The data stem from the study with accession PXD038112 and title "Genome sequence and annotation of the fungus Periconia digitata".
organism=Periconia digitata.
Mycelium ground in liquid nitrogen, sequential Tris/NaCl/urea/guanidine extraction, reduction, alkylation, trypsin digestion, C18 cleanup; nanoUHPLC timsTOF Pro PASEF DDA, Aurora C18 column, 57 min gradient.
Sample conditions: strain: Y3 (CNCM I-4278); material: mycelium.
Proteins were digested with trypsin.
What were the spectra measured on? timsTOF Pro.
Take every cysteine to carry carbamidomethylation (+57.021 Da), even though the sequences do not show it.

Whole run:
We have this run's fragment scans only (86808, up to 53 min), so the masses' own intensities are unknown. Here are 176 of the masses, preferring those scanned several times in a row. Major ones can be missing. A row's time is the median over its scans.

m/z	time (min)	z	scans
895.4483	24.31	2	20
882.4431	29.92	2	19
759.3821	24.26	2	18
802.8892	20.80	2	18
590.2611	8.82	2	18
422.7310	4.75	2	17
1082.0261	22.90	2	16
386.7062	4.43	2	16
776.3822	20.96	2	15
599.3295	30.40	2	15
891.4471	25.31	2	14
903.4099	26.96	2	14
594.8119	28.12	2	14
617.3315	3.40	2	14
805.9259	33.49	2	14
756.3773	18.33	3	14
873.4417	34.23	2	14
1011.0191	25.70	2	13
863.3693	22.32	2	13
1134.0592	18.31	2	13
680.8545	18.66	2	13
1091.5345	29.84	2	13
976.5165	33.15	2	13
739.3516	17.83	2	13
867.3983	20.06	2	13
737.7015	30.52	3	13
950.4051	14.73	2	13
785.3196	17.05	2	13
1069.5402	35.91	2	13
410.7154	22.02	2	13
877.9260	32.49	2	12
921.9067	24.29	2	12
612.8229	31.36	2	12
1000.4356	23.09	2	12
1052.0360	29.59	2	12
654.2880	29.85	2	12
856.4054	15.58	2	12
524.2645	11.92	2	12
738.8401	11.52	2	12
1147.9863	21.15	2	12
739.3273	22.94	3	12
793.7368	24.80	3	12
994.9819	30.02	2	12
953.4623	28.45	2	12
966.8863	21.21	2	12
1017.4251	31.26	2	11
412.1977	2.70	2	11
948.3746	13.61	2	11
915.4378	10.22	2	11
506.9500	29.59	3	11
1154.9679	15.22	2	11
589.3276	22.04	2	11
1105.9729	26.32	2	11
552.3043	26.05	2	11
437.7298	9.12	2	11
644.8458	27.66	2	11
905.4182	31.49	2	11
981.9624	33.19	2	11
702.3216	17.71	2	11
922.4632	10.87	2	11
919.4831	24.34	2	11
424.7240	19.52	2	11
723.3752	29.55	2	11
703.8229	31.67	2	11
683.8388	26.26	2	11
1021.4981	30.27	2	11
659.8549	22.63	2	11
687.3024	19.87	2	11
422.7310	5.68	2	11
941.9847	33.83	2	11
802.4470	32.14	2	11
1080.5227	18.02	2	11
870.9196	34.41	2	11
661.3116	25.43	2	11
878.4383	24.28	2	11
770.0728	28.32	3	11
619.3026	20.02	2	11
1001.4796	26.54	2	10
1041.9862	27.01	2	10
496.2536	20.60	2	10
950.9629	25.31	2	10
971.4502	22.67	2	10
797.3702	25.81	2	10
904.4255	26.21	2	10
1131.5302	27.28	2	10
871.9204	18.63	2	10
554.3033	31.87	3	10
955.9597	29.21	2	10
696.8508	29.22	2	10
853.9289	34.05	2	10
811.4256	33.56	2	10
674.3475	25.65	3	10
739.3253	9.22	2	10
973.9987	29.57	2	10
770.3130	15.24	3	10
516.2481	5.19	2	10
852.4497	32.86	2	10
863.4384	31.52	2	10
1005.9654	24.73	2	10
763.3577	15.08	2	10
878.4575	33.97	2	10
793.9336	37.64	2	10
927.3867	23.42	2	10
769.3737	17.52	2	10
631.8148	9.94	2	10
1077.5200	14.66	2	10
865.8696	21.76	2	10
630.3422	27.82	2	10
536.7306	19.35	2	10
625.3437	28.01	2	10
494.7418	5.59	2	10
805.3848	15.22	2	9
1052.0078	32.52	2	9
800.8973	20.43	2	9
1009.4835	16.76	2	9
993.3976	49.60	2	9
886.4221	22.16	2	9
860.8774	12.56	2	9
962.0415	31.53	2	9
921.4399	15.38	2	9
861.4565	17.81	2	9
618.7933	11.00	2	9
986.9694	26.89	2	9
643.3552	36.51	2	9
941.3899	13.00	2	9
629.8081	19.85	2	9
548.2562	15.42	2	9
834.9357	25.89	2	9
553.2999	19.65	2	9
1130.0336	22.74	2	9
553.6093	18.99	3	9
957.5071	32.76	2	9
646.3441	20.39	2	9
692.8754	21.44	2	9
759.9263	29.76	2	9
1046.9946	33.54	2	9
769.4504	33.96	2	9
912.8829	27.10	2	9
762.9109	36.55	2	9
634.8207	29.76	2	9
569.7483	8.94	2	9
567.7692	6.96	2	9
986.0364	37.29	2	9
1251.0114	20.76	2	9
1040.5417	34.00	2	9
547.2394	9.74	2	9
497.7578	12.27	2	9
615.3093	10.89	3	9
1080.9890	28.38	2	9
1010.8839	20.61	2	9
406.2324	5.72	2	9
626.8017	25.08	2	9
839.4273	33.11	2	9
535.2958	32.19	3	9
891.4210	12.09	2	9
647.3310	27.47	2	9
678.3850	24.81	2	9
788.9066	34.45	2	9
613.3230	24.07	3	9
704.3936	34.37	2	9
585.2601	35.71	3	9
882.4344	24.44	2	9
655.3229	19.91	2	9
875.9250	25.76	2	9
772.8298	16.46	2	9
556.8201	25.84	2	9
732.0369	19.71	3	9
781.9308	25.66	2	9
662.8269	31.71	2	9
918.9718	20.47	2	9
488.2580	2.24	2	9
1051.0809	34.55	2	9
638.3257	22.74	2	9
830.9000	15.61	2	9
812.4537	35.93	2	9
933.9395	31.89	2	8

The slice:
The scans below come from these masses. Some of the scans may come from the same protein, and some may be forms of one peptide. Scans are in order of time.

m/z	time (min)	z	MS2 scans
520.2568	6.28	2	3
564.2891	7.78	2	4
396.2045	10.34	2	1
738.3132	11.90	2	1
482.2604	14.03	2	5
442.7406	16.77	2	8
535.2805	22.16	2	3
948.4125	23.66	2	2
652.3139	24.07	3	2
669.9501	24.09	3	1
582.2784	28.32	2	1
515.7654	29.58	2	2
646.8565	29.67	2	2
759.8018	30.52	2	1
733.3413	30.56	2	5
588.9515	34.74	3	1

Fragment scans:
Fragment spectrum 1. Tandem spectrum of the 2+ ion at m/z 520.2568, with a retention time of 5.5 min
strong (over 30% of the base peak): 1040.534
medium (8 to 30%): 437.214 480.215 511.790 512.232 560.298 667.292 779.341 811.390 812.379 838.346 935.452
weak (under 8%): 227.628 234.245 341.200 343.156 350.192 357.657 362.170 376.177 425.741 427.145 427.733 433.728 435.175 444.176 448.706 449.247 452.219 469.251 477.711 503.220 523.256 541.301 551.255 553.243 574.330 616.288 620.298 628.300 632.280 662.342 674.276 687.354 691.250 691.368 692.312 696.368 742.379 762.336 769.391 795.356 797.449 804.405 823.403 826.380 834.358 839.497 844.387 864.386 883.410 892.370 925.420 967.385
Annotation: y3 376.18, y5 560.30, y7 812.38, b3 343.16, b4 480.22, b5 551.26, y7-NH3 795.36, b7-NH3 762.34, a4 452.22, a5 523.26
Potential peptides:
1) NLDHAIDNK, probability 0.90
From: Polyadenylate-binding protein (PDIGIT_LOCUS3702, A0A9W4U8A2)

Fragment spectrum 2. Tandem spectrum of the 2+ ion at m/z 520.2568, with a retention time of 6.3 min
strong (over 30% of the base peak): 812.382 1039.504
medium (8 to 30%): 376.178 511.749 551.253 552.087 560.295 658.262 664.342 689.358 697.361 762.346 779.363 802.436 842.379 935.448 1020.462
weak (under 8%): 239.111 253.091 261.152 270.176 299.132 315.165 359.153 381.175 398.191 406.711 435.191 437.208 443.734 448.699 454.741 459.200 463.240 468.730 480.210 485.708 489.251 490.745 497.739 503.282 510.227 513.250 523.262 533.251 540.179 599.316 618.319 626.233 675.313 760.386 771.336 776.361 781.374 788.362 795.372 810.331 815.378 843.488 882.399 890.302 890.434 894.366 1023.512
The same precursor as scan 1. The peaks in common include scan 1's b4, b5, y3, y5 and y7.
Annotation: y2 261.15, y3 376.18, y5 560.30, y6 697.36, y7 812.38, y8 2+ 463.24, b4 480.21, b5 551.25, b6 664.34, b7 779.36, y3-NH3 359.15, y7-NH3 795.37, y7-NH3 2+ 398.19, b5-H2O 533.25, b7-NH3 762.35, b7-H2O 2+ 381.18, a3 315.17, a5 523.26, prec-NH3 2+ 511.75, prec 1039.50, internal LDHA 437.21
Potential peptides:
1) NLDHAIDNK, probability 0.99
From: Polyadenylate-binding protein (PDIGIT_LOCUS3702, A0A9W4U8A2)

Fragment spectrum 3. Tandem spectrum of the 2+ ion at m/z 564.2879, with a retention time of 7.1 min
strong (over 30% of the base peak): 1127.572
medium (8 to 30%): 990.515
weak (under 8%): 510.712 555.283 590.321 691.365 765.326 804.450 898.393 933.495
Annotation: y6 590.32, y7 691.37, y8 804.45, y9 933.50, y10 990.52, prec-H2O 2+ 555.28, prec 1127.57
Potential peptides:
1) HGEITSASVAR, probability 0.99
From: Polyadenylate-binding protein (PDIGIT_LOCUS3702, A0A9W4U8A2)

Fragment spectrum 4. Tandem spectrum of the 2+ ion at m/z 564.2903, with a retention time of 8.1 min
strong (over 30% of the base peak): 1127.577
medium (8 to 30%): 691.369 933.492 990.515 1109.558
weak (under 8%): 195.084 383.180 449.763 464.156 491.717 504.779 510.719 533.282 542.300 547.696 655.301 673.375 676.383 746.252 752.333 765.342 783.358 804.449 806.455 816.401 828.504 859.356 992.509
Same precursor as scan 3. The peaks in common include scan 3's y7, y8, y9 and y10.
Annotation: y7 691.37, y8 804.45, y9 933.49, y10 990.52, b2 195.08, b8 783.36, b8-H2O 765.34, b8-H2O 2+ 383.18, prec 1127.58
Potential peptides:
1) HGEITSASVAR, probability 0.99
From: Polyadenylate-binding protein (PDIGIT_LOCUS3702, A0A9W4U8A2)

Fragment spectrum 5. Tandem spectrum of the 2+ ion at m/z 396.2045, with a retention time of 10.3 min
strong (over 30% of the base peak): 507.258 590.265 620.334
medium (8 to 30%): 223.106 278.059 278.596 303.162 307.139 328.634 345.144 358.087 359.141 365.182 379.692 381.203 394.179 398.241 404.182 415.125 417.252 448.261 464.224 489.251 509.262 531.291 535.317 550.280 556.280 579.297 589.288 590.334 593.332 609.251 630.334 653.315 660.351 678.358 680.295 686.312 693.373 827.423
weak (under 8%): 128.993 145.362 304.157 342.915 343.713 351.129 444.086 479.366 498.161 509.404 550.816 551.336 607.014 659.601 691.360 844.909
Annotation: y2 307.14, y3 394.18, y4 507.26, y5 620.33, b4 398.24, y4-H2O 489.25
Potential peptides:
1) GNILSCK, probability 0.90
From: Polyadenylate-binding protein (PDIGIT_LOCUS3702, A0A9W4U8A2)

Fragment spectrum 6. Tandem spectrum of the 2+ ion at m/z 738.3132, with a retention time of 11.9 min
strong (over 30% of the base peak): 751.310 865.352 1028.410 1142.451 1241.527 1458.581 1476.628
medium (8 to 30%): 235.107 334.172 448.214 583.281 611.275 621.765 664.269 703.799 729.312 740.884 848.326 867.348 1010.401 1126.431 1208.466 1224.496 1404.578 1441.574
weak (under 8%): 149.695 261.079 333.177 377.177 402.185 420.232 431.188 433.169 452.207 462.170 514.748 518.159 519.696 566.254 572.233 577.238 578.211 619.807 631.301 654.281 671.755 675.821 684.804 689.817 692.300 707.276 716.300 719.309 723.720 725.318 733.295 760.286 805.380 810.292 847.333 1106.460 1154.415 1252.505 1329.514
Annotation: y3 333.18, y5 577.24, y6 664.27, y7 751.31, y8 865.35, y8 2+ 433.17, y9 1028.41, y10 1142.45, y11 1241.53, y12 1404.58, b2 235.11, b3 334.17, b4 448.21, b5 611.28, b6 725.32, b12 1329.51, y7-H2O 733.30, y8-H2O 847.33, y8-NH3 848.33, y9-H2O 1010.40, y11-NH3 1224.50, b4-NH3 431.19, b10-NH3 1126.43, a5 583.28, prec-H2O 2+ 729.31, internal YVN 377.18
Potential peptides:
1) AYVNYNSSEDGEK, probability 0.99
From: Polyadenylate-binding protein (PDIGIT_LOCUS3702, A0A9W4U8A2)

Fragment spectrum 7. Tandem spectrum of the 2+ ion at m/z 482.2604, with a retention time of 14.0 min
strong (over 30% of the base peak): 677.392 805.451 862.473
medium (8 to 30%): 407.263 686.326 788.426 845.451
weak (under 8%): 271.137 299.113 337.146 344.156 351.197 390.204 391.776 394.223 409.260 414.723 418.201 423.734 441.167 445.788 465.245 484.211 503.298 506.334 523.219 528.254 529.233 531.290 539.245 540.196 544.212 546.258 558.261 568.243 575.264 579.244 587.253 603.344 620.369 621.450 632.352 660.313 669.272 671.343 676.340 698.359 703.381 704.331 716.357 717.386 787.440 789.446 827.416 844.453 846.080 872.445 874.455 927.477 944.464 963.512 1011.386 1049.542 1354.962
Annotation: y3 407.26, y4 506.33, y5 620.37, y6 677.39, y7 805.45, y8 862.47, b4 344.16, b7 704.33, y5-NH3 603.34, y7-NH3 788.43, y8-NH3 845.45, b5-NH3 441.17, b7-H2O 686.33, a7 676.34, internal GNV 271.14
Potential peptides:
1) TGQGNVFIK, probability 0.99
From: Polyadenylate-binding protein (PDIGIT_LOCUS3702, A0A9W4U8A2)

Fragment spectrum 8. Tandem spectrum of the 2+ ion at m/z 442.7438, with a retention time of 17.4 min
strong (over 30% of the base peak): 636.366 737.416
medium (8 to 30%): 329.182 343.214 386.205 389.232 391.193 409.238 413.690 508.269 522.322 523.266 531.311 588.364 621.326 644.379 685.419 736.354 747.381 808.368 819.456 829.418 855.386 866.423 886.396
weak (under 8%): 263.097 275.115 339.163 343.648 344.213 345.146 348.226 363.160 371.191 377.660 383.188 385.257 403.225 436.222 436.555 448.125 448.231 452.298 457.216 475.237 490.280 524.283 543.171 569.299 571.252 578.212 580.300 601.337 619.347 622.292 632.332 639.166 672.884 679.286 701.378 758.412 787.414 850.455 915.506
Annotation: y3 409.24, y4 522.32, y5 636.37, y6 737.42, b3 363.16, y5-NH3 619.35, b3-H2O 345.15, b5-NH3 622.29, internal NIY 391.19
Potential peptides:
1) FTNIYVK, probability 0.90
From: Polyadenylate-binding protein (PDIGIT_LOCUS3702, A0A9W4U8A2)

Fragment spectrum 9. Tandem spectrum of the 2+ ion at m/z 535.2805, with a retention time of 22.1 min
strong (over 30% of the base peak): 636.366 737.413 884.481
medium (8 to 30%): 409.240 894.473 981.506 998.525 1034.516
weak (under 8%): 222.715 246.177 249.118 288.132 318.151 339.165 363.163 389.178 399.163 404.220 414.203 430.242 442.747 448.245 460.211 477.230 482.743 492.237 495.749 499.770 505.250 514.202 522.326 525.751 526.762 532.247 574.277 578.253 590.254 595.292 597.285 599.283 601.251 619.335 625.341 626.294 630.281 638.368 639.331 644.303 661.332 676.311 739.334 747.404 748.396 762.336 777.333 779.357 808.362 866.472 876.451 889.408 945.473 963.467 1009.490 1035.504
Against scan 8, the neutral mass is about 185.07 Da heavier. Recurring here: that scan's y3, y4, y5 and y6.
Annotation: y2 246.18, y3 409.24, y4 522.33, y5 636.37, y6 737.41, y7 884.48, y7 2+ 442.75, y8 998.53, y8 2+ 499.77, b6 661.33, y5-NH3 619.34, y7-H2O 866.47, y8-NH3 981.51, b6-NH3 644.30, prec-NH3 2+ 526.76, internal NFT 363.16
Potential peptides:
1) ANFTNIYVK, probability 0.99
From: Polyadenylate-binding protein (PDIGIT_LOCUS3702, A0A9W4U8A2)

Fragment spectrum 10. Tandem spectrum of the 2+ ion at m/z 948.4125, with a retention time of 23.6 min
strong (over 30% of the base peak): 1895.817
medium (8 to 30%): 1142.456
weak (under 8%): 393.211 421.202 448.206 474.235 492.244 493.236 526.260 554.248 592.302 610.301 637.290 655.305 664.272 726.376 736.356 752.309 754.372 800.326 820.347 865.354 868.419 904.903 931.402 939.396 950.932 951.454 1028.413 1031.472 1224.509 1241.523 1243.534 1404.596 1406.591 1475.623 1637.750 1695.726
Relative to scan 6, the neutral mass is about 420.20 Da heavier. Shared peaks include that scan's y6, y8, y9, y10, y11 and y12. Shifted by that mass: that scan's b2 to 655.31 (b6 here), b3 to 754.37 (b7 here), b4 to 868.42 (b8 here), b5 to 1031.47 (b9 here).
Annotation: y4 448.21, y6 664.27, y8 865.35, y9 1028.41, y10 1142.46, y11 1241.52, y12 1404.60, y13 1475.62, y15 1695.73, y16 2+ 904.90, b4 421.20, b5 492.24, b6 655.31, b7 754.37, b8 868.42, b9 1031.47, y11-NH3 1224.51, b5-H2O 474.24, b6-H2O 637.29, b7-H2O 736.36, a4 393.21, a7 726.38, prec-H2O 2+ 939.40, prec 1895.82
Potential peptides:
1) SLGYAYVNYNSSEDGEK, probability 0.99
From: Polyadenylate-binding protein (PDIGIT_LOCUS3702, A0A9W4U8A2)

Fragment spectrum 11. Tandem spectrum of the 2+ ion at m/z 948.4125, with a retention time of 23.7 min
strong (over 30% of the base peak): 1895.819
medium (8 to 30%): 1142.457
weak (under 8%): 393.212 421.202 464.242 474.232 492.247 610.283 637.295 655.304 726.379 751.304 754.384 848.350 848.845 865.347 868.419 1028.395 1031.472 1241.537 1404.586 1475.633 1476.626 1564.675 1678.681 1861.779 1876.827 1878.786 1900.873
Same precursor as scan 10 and at about the same time. The peaks in common include that scan's b7, b8, b9, y8, y10, y11, y12 and y13.
Annotation: y7 751.30, y8 865.35, y10 1142.46, y11 1241.54, y12 1404.59, y13 1475.63, y15 2+ 848.35, b4 421.20, b5 492.25, b6 655.30, b7 754.38, b8 868.42, b9 1031.47, y15-NH3 1678.68, b5-H2O 474.23, b6-H2O 637.30, a4 393.21, a7 726.38, prec 1895.82, y13 iso1 1476.63
Potential peptides:
1) SLGYAYVNYNSSEDGEK, probability 0.99
From: Polyadenylate-binding protein (PDIGIT_LOCUS3702, A0A9W4U8A2)

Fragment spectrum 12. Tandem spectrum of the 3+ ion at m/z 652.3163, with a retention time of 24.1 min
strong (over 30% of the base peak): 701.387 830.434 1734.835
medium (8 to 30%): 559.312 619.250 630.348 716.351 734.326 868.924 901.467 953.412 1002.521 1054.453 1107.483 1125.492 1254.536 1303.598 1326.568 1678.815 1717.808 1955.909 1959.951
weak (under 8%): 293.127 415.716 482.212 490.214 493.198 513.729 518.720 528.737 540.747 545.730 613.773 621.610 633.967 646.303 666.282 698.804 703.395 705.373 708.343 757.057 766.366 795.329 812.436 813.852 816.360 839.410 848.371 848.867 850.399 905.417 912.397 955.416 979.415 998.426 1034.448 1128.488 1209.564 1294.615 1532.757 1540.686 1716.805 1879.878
Annotation: y5 559.31, y6 630.35, y7 701.39, y8 830.43, y8 2+ 415.72, y9 901.47, y10 1002.52, y12 1294.62, y13 2+ 716.35, y15 2+ 839.41, y16 1734.84, b8 953.41, b9 1054.45, b10 1125.49, b11 1254.54, b13 2+ 698.80, b16 2+ 848.37, y8-H2O 812.44, y16-H2O 1716.81, y16-NH3 1717.81, y17-H2O 1879.88, b9-H2O 2+ 518.72, b10-H2O 1107.48, prec-H2O 3+ 646.30, b16 2+ iso1 848.87
Potential peptides:
1) GYGFVHYETAEAANNAIK, probability 0.99
From: Polyadenylate-binding protein (PDIGIT_LOCUS3702, A0A9W4U8A2)

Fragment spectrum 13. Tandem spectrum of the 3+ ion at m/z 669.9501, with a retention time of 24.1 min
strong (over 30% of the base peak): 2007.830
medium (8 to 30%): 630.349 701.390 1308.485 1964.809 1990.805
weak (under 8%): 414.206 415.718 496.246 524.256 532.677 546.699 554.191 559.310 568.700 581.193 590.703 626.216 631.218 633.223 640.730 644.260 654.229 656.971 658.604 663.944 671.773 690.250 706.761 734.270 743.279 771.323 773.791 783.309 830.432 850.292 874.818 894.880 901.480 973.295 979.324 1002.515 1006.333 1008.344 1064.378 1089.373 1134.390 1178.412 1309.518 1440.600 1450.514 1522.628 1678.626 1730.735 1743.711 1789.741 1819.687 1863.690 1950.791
Against scan 12, this peptide measures about 52.90 Da heavier. The peaks in common include that scan's y5, y6, y7, y8, y8 2+, y9 and y10. Shifted by that mass, divided by the ion's charge: scan 12's b8 to 1006.33, b10 to 1178.41, b16 2+ to 874.82.
Annotation: y5 559.31, y6 630.35, y7 701.39, y8 830.43, y8 2+ 415.72, y9 901.48, y10 1002.52, y15 1730.74, y17 1950.79, b5 524.26, b8 1006.33, b9 2+ 554.19, b10 1178.41, b11 2+ 654.23, b16 2+ 874.82, b9-H2O 1089.37, b14-NH3 2+ 773.79, prec-H2O 3+ 663.94, prec 2007.83
Potential peptides:
1) GYGFVHYETAEAANNAIK and an iron(III) ion in place of three protons (+52.911 Da), position not fixed by the fragments, probability 0.90
From: Polyadenylate-binding protein (PDIGIT_LOCUS3702, A0A9W4U8A2)

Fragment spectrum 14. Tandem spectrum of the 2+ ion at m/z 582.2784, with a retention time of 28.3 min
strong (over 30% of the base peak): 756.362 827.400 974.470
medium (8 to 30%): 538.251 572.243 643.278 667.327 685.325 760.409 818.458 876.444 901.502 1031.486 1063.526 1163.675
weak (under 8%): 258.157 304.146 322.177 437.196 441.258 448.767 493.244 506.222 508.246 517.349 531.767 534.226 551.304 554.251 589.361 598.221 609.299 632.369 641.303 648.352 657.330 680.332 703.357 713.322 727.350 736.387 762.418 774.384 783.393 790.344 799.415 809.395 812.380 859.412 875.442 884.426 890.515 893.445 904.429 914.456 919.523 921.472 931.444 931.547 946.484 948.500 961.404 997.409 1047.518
Annotation: b6 685.33, b7 756.36, b8 827.40, b9 974.47, b10 1031.49, y9-H2O 961.40, b8-H2O 809.40, a6 657.33
Potential peptides:
1) ALHDTFAAFGN, probability 0.98
From: Polyadenylate-binding protein (PDIGIT_LOCUS3702, A0A9W4U8A2)

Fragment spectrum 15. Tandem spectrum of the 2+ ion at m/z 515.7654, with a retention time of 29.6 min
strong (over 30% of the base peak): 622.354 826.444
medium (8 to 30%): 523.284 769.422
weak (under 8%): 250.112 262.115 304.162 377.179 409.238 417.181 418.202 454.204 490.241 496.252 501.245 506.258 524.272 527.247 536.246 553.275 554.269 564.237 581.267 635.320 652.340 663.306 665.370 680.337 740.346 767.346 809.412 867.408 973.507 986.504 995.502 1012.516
Annotation: y3 409.24, y4 523.28, y5 622.35, y6 769.42, y7 826.44, y8 973.51, b3 262.12, y4-NH3 506.26, y7-NH3 809.41, b5-H2O 490.24, b7-H2O 767.35, b8-NH3 867.41, internal GFV 304.16, internal VNY 377.18
Potential peptides:
1) GFGFVNYVK, probability 0.99
From: Polyadenylate-binding protein (PDIGIT_LOCUS3702, A0A9W4U8A2)

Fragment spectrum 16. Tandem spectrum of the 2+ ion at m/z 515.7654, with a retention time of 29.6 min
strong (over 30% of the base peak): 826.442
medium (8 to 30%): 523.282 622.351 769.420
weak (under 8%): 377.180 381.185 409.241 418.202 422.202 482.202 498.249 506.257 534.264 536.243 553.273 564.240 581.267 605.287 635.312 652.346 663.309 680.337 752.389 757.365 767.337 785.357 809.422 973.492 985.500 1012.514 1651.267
The same precursor as scan 15 and at about the same time. Shared peaks include that scan's y3, y4, y5, y6 and y7.
Annotation: y3 409.24, y4 523.28, y5 622.35, y6 769.42, y7 826.44, b7 785.36, y4-NH3 506.26, y6-NH3 752.39, y7-NH3 809.42, a7 757.37, internal VNY 377.18
Potential peptides:
1) GFGFVNYVK, probability 0.99
From: Polyadenylate-binding protein (PDIGIT_LOCUS3702, A0A9W4U8A2)

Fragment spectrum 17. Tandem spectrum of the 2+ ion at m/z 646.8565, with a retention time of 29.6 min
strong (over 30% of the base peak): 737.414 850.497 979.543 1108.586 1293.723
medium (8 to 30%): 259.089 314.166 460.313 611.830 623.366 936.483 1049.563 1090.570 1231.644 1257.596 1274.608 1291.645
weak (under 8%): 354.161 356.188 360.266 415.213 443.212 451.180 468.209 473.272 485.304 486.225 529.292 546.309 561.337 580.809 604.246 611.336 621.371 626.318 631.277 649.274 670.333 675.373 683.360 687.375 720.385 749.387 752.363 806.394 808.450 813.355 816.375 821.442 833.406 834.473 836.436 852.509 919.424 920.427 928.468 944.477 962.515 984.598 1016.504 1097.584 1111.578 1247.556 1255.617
Annotation: y4 460.31, y5 623.37, y6 737.41, y7 850.50, y8 979.54, y9 1108.59, y10 2+ 611.34, b3 314.17, b4 443.21, b6 670.33, b7 833.41, y6-NH3 720.39, y8-NH3 962.52, y9-H2O 1090.57, b7-NH3 816.38, b9-NH3 1016.50, a4 415.21, internal EE 259.09
Potential peptides:
1) ALEELNYTVIK, probability 0.99
From: Polyadenylate-binding protein (PDIGIT_LOCUS3702, A0A9W4U8A2)

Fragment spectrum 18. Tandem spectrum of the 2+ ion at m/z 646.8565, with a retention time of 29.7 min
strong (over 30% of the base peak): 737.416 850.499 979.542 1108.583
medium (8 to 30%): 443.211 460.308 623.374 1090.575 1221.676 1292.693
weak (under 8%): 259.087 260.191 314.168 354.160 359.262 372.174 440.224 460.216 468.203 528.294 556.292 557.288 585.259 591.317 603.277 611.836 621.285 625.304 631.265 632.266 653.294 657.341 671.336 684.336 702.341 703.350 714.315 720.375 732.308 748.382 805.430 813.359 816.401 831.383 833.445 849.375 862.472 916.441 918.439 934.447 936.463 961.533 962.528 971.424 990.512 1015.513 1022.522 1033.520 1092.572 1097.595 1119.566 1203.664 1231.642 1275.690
Same precursor as scan 17 and at about the same time. Recurring here: that scan's b3, b4, y4, y5, y6, y7, y8 and y9.
Annotation: y3 359.26, y4 460.31, y5 623.37, y6 737.42, y7 850.50, y8 979.54, y9 1108.58, y10 1221.68, b3 314.17, b4 443.21, b5 556.29, b8 934.45, b9 1033.52, y8-H2O 961.53, y9-H2O 1090.58, y10-H2O 1203.66, b8-H2O 916.44, b9-H2O 1015.51, internal LEE 372.17
Potential peptides:
1) ALEELNYTVIK, probability 0.99
From: Polyadenylate-binding protein (PDIGIT_LOCUS3702, A0A9W4U8A2)

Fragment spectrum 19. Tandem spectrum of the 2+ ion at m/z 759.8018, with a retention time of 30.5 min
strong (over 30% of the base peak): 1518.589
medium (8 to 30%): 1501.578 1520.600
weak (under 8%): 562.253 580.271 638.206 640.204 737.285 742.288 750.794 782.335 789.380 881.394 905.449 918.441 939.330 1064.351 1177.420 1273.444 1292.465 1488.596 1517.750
Annotation: y4 580.27, y6 782.34, y7 881.39, b5 638.21, b8 939.33, y4-H2O 562.25, y10-H2O 1273.44, prec-H2O 2+ 750.79, prec 1518.59
Potential peptides:
1) NIDLEVSDEEFR + an iron(III) ion in place of three protons (+52.911 Da) (site open), probability 0.40
From: Polyadenylate-binding protein (PDIGIT_LOCUS3702, A0A9W4U8A2), if the peptide is right

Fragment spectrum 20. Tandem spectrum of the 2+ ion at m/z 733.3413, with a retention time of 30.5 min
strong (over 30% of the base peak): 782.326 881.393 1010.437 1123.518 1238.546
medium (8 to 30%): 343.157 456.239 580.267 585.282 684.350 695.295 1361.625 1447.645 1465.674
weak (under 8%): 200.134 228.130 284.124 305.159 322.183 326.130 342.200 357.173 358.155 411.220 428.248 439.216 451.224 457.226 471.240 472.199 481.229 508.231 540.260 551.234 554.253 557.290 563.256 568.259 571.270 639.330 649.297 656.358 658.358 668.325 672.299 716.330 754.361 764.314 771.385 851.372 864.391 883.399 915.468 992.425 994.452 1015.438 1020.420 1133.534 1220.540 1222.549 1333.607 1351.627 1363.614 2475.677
Annotation: y2 322.18, y3 451.22, y4 580.27, y5 695.30, y6 782.33, y7 881.39, y8 1010.44, y9 1123.52, y10 1238.55, y11 1351.63, b2 228.13, b3 343.16, b4 456.24, b5 585.28, b6 684.35, b7 771.39, b9 1015.44, y2-NH3 305.16, y6-H2O 764.31, y8-H2O 992.43, y10-H2O 1220.54, y11-H2O 1333.61, b3-NH3 326.13, b4-NH3 439.22, b5-NH3 568.26, b7-NH3 754.36, a2 200.13, a4 428.25, a5 557.29, a6 656.36, prec 1465.67, internal IDL 342.20, internal DLE 358.16, internal DLEV 457.23, internal IDLE 471.24
Potential peptides:
1) NIDLEVSDEEFR, probability 0.99
From: Polyadenylate-binding protein (PDIGIT_LOCUS3702, A0A9W4U8A2)

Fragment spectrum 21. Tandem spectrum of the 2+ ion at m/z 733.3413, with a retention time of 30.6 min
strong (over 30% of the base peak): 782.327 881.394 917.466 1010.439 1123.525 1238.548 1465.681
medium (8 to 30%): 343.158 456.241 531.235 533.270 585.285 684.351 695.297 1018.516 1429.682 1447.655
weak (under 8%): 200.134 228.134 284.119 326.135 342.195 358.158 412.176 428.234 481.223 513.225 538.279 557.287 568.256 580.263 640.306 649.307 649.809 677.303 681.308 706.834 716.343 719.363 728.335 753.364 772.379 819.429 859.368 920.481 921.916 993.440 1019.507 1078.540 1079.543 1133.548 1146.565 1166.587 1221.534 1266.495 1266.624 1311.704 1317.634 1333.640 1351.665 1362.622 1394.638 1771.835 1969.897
Same precursor as scan 20 and at about the same time. Shared peaks include scan 20's b6, y4, y5, y6, y7, y8, y9 and y10.
Annotation: y4 580.26, y5 695.30, y6 782.33, y7 881.39, y8 1010.44, y9 1123.53, y10 1238.55, b2 228.13, b3 343.16, b4 456.24, b5 585.29, b6 684.35, y10-NH3 1221.53, b3-NH3 326.14, b5-NH3 568.26, b7-H2O 753.36, a5 557.29, prec 1465.68, internal DLE 358.16
Potential peptides:
1) NIDLEVSDEEFR, probability 0.99
From: Polyadenylate-binding protein (PDIGIT_LOCUS3702, A0A9W4U8A2)

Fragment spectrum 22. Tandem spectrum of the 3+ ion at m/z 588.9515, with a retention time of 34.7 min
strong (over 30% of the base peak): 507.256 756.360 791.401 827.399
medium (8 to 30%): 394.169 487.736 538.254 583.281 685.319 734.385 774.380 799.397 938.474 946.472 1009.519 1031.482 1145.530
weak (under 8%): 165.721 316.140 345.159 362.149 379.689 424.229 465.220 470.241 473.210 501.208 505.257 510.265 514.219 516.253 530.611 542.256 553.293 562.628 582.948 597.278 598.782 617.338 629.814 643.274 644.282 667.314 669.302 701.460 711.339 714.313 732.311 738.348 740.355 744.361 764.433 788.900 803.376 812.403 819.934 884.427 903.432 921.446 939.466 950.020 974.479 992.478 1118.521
Against scan 14, the neutral mass is about 601.29 Da heavier. Recurring here: scan 14's b6, b7, b8, b9 and b10.
Annotation: y3 394.17, y4 507.26, y6 734.39, y7 791.40, y8 938.47, y9 1009.52, y9 2+ 505.26, b5 538.25, b6 685.32, b7 756.36, b8 827.40, b9 974.48, b9 2+ 487.74, b10 1031.48, b10 2+ 516.25, b11 1145.53, b12 2+ 629.81, y7-NH3 774.38, y8-NH3 921.45, y9-NH3 992.48, b6-H2O 667.31, b7-H2O 738.35, a5 510.27, a9 946.47, prec-H2O 3+ 582.95, prec-NH3 3+ 583.28, internal HDTF 501.21
Potential peptides:
1) ALHDTFAAFGNILSCK, probability 0.99
From: Polyadenylate-binding protein (PDIGIT_LOCUS3702, A0A9W4U8A2)

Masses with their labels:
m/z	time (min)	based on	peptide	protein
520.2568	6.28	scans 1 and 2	NLDHAIDNK	Polyadenylate-binding protein (A0A9W4U8A2)
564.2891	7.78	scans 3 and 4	HGEITSASVAR	Polyadenylate-binding protein (A0A9W4U8A2)
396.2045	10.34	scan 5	GNILSCK	Polyadenylate-binding protein (A0A9W4U8A2)
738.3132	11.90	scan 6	AYVNYNSSEDGEK	Polyadenylate-binding protein (A0A9W4U8A2)
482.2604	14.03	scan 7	TGQGNVFIK	Polyadenylate-binding protein (A0A9W4U8A2)
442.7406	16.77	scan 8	FTNIYVK	Polyadenylate-binding protein (A0A9W4U8A2)
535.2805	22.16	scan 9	ANFTNIYVK	Polyadenylate-binding protein (A0A9W4U8A2)
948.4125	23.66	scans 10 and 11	SLGYAYVNYNSSEDGEK	Polyadenylate-binding protein (A0A9W4U8A2)
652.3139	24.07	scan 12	GYGFVHYETAEAANNAIK	Polyadenylate-binding protein (A0A9W4U8A2)
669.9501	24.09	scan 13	GYGFVHYETAEAANNAIK + an iron(III) ion in place of three protons (+52.911 Da) (site open)	Polyadenylate-binding protein (A0A9W4U8A2)
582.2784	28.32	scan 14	ALHDTFAAFGN	Polyadenylate-binding protein (A0A9W4U8A2)
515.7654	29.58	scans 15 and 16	GFGFVNYVK	Polyadenylate-binding protein (A0A9W4U8A2)
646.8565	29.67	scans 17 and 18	ALEELNYTVIK	Polyadenylate-binding protein (A0A9W4U8A2)
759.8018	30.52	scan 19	NIDLEVSDEEFR + an iron(III) ion in place of three protons (+52.911 Da) (site open) (only a guess)	Polyadenylate-binding protein (A0A9W4U8A2), if the peptide is right
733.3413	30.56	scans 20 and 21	NIDLEVSDEEFR	Polyadenylate-binding protein (A0A9W4U8A2)
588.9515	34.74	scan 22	ALHDTFAAFGNILSCK	Polyadenylate-binding protein (A0A9W4U8A2)

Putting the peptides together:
- Scans 1, 2, 3, 4, 5, 6, 7, 8, 9, 10, 11, 12, 13, 14, 15, 16, 17, 18, 20, 21 and 22: 14 peptides of Polyadenylate-binding protein (PDIGIT_LOCUS3702, A0A9W4U8A2). These scans cover residues 90-117, 135-168, 179-196, 228-248, 254-264 and 272-280 of its 749 residues. Scan 19 may belong here too.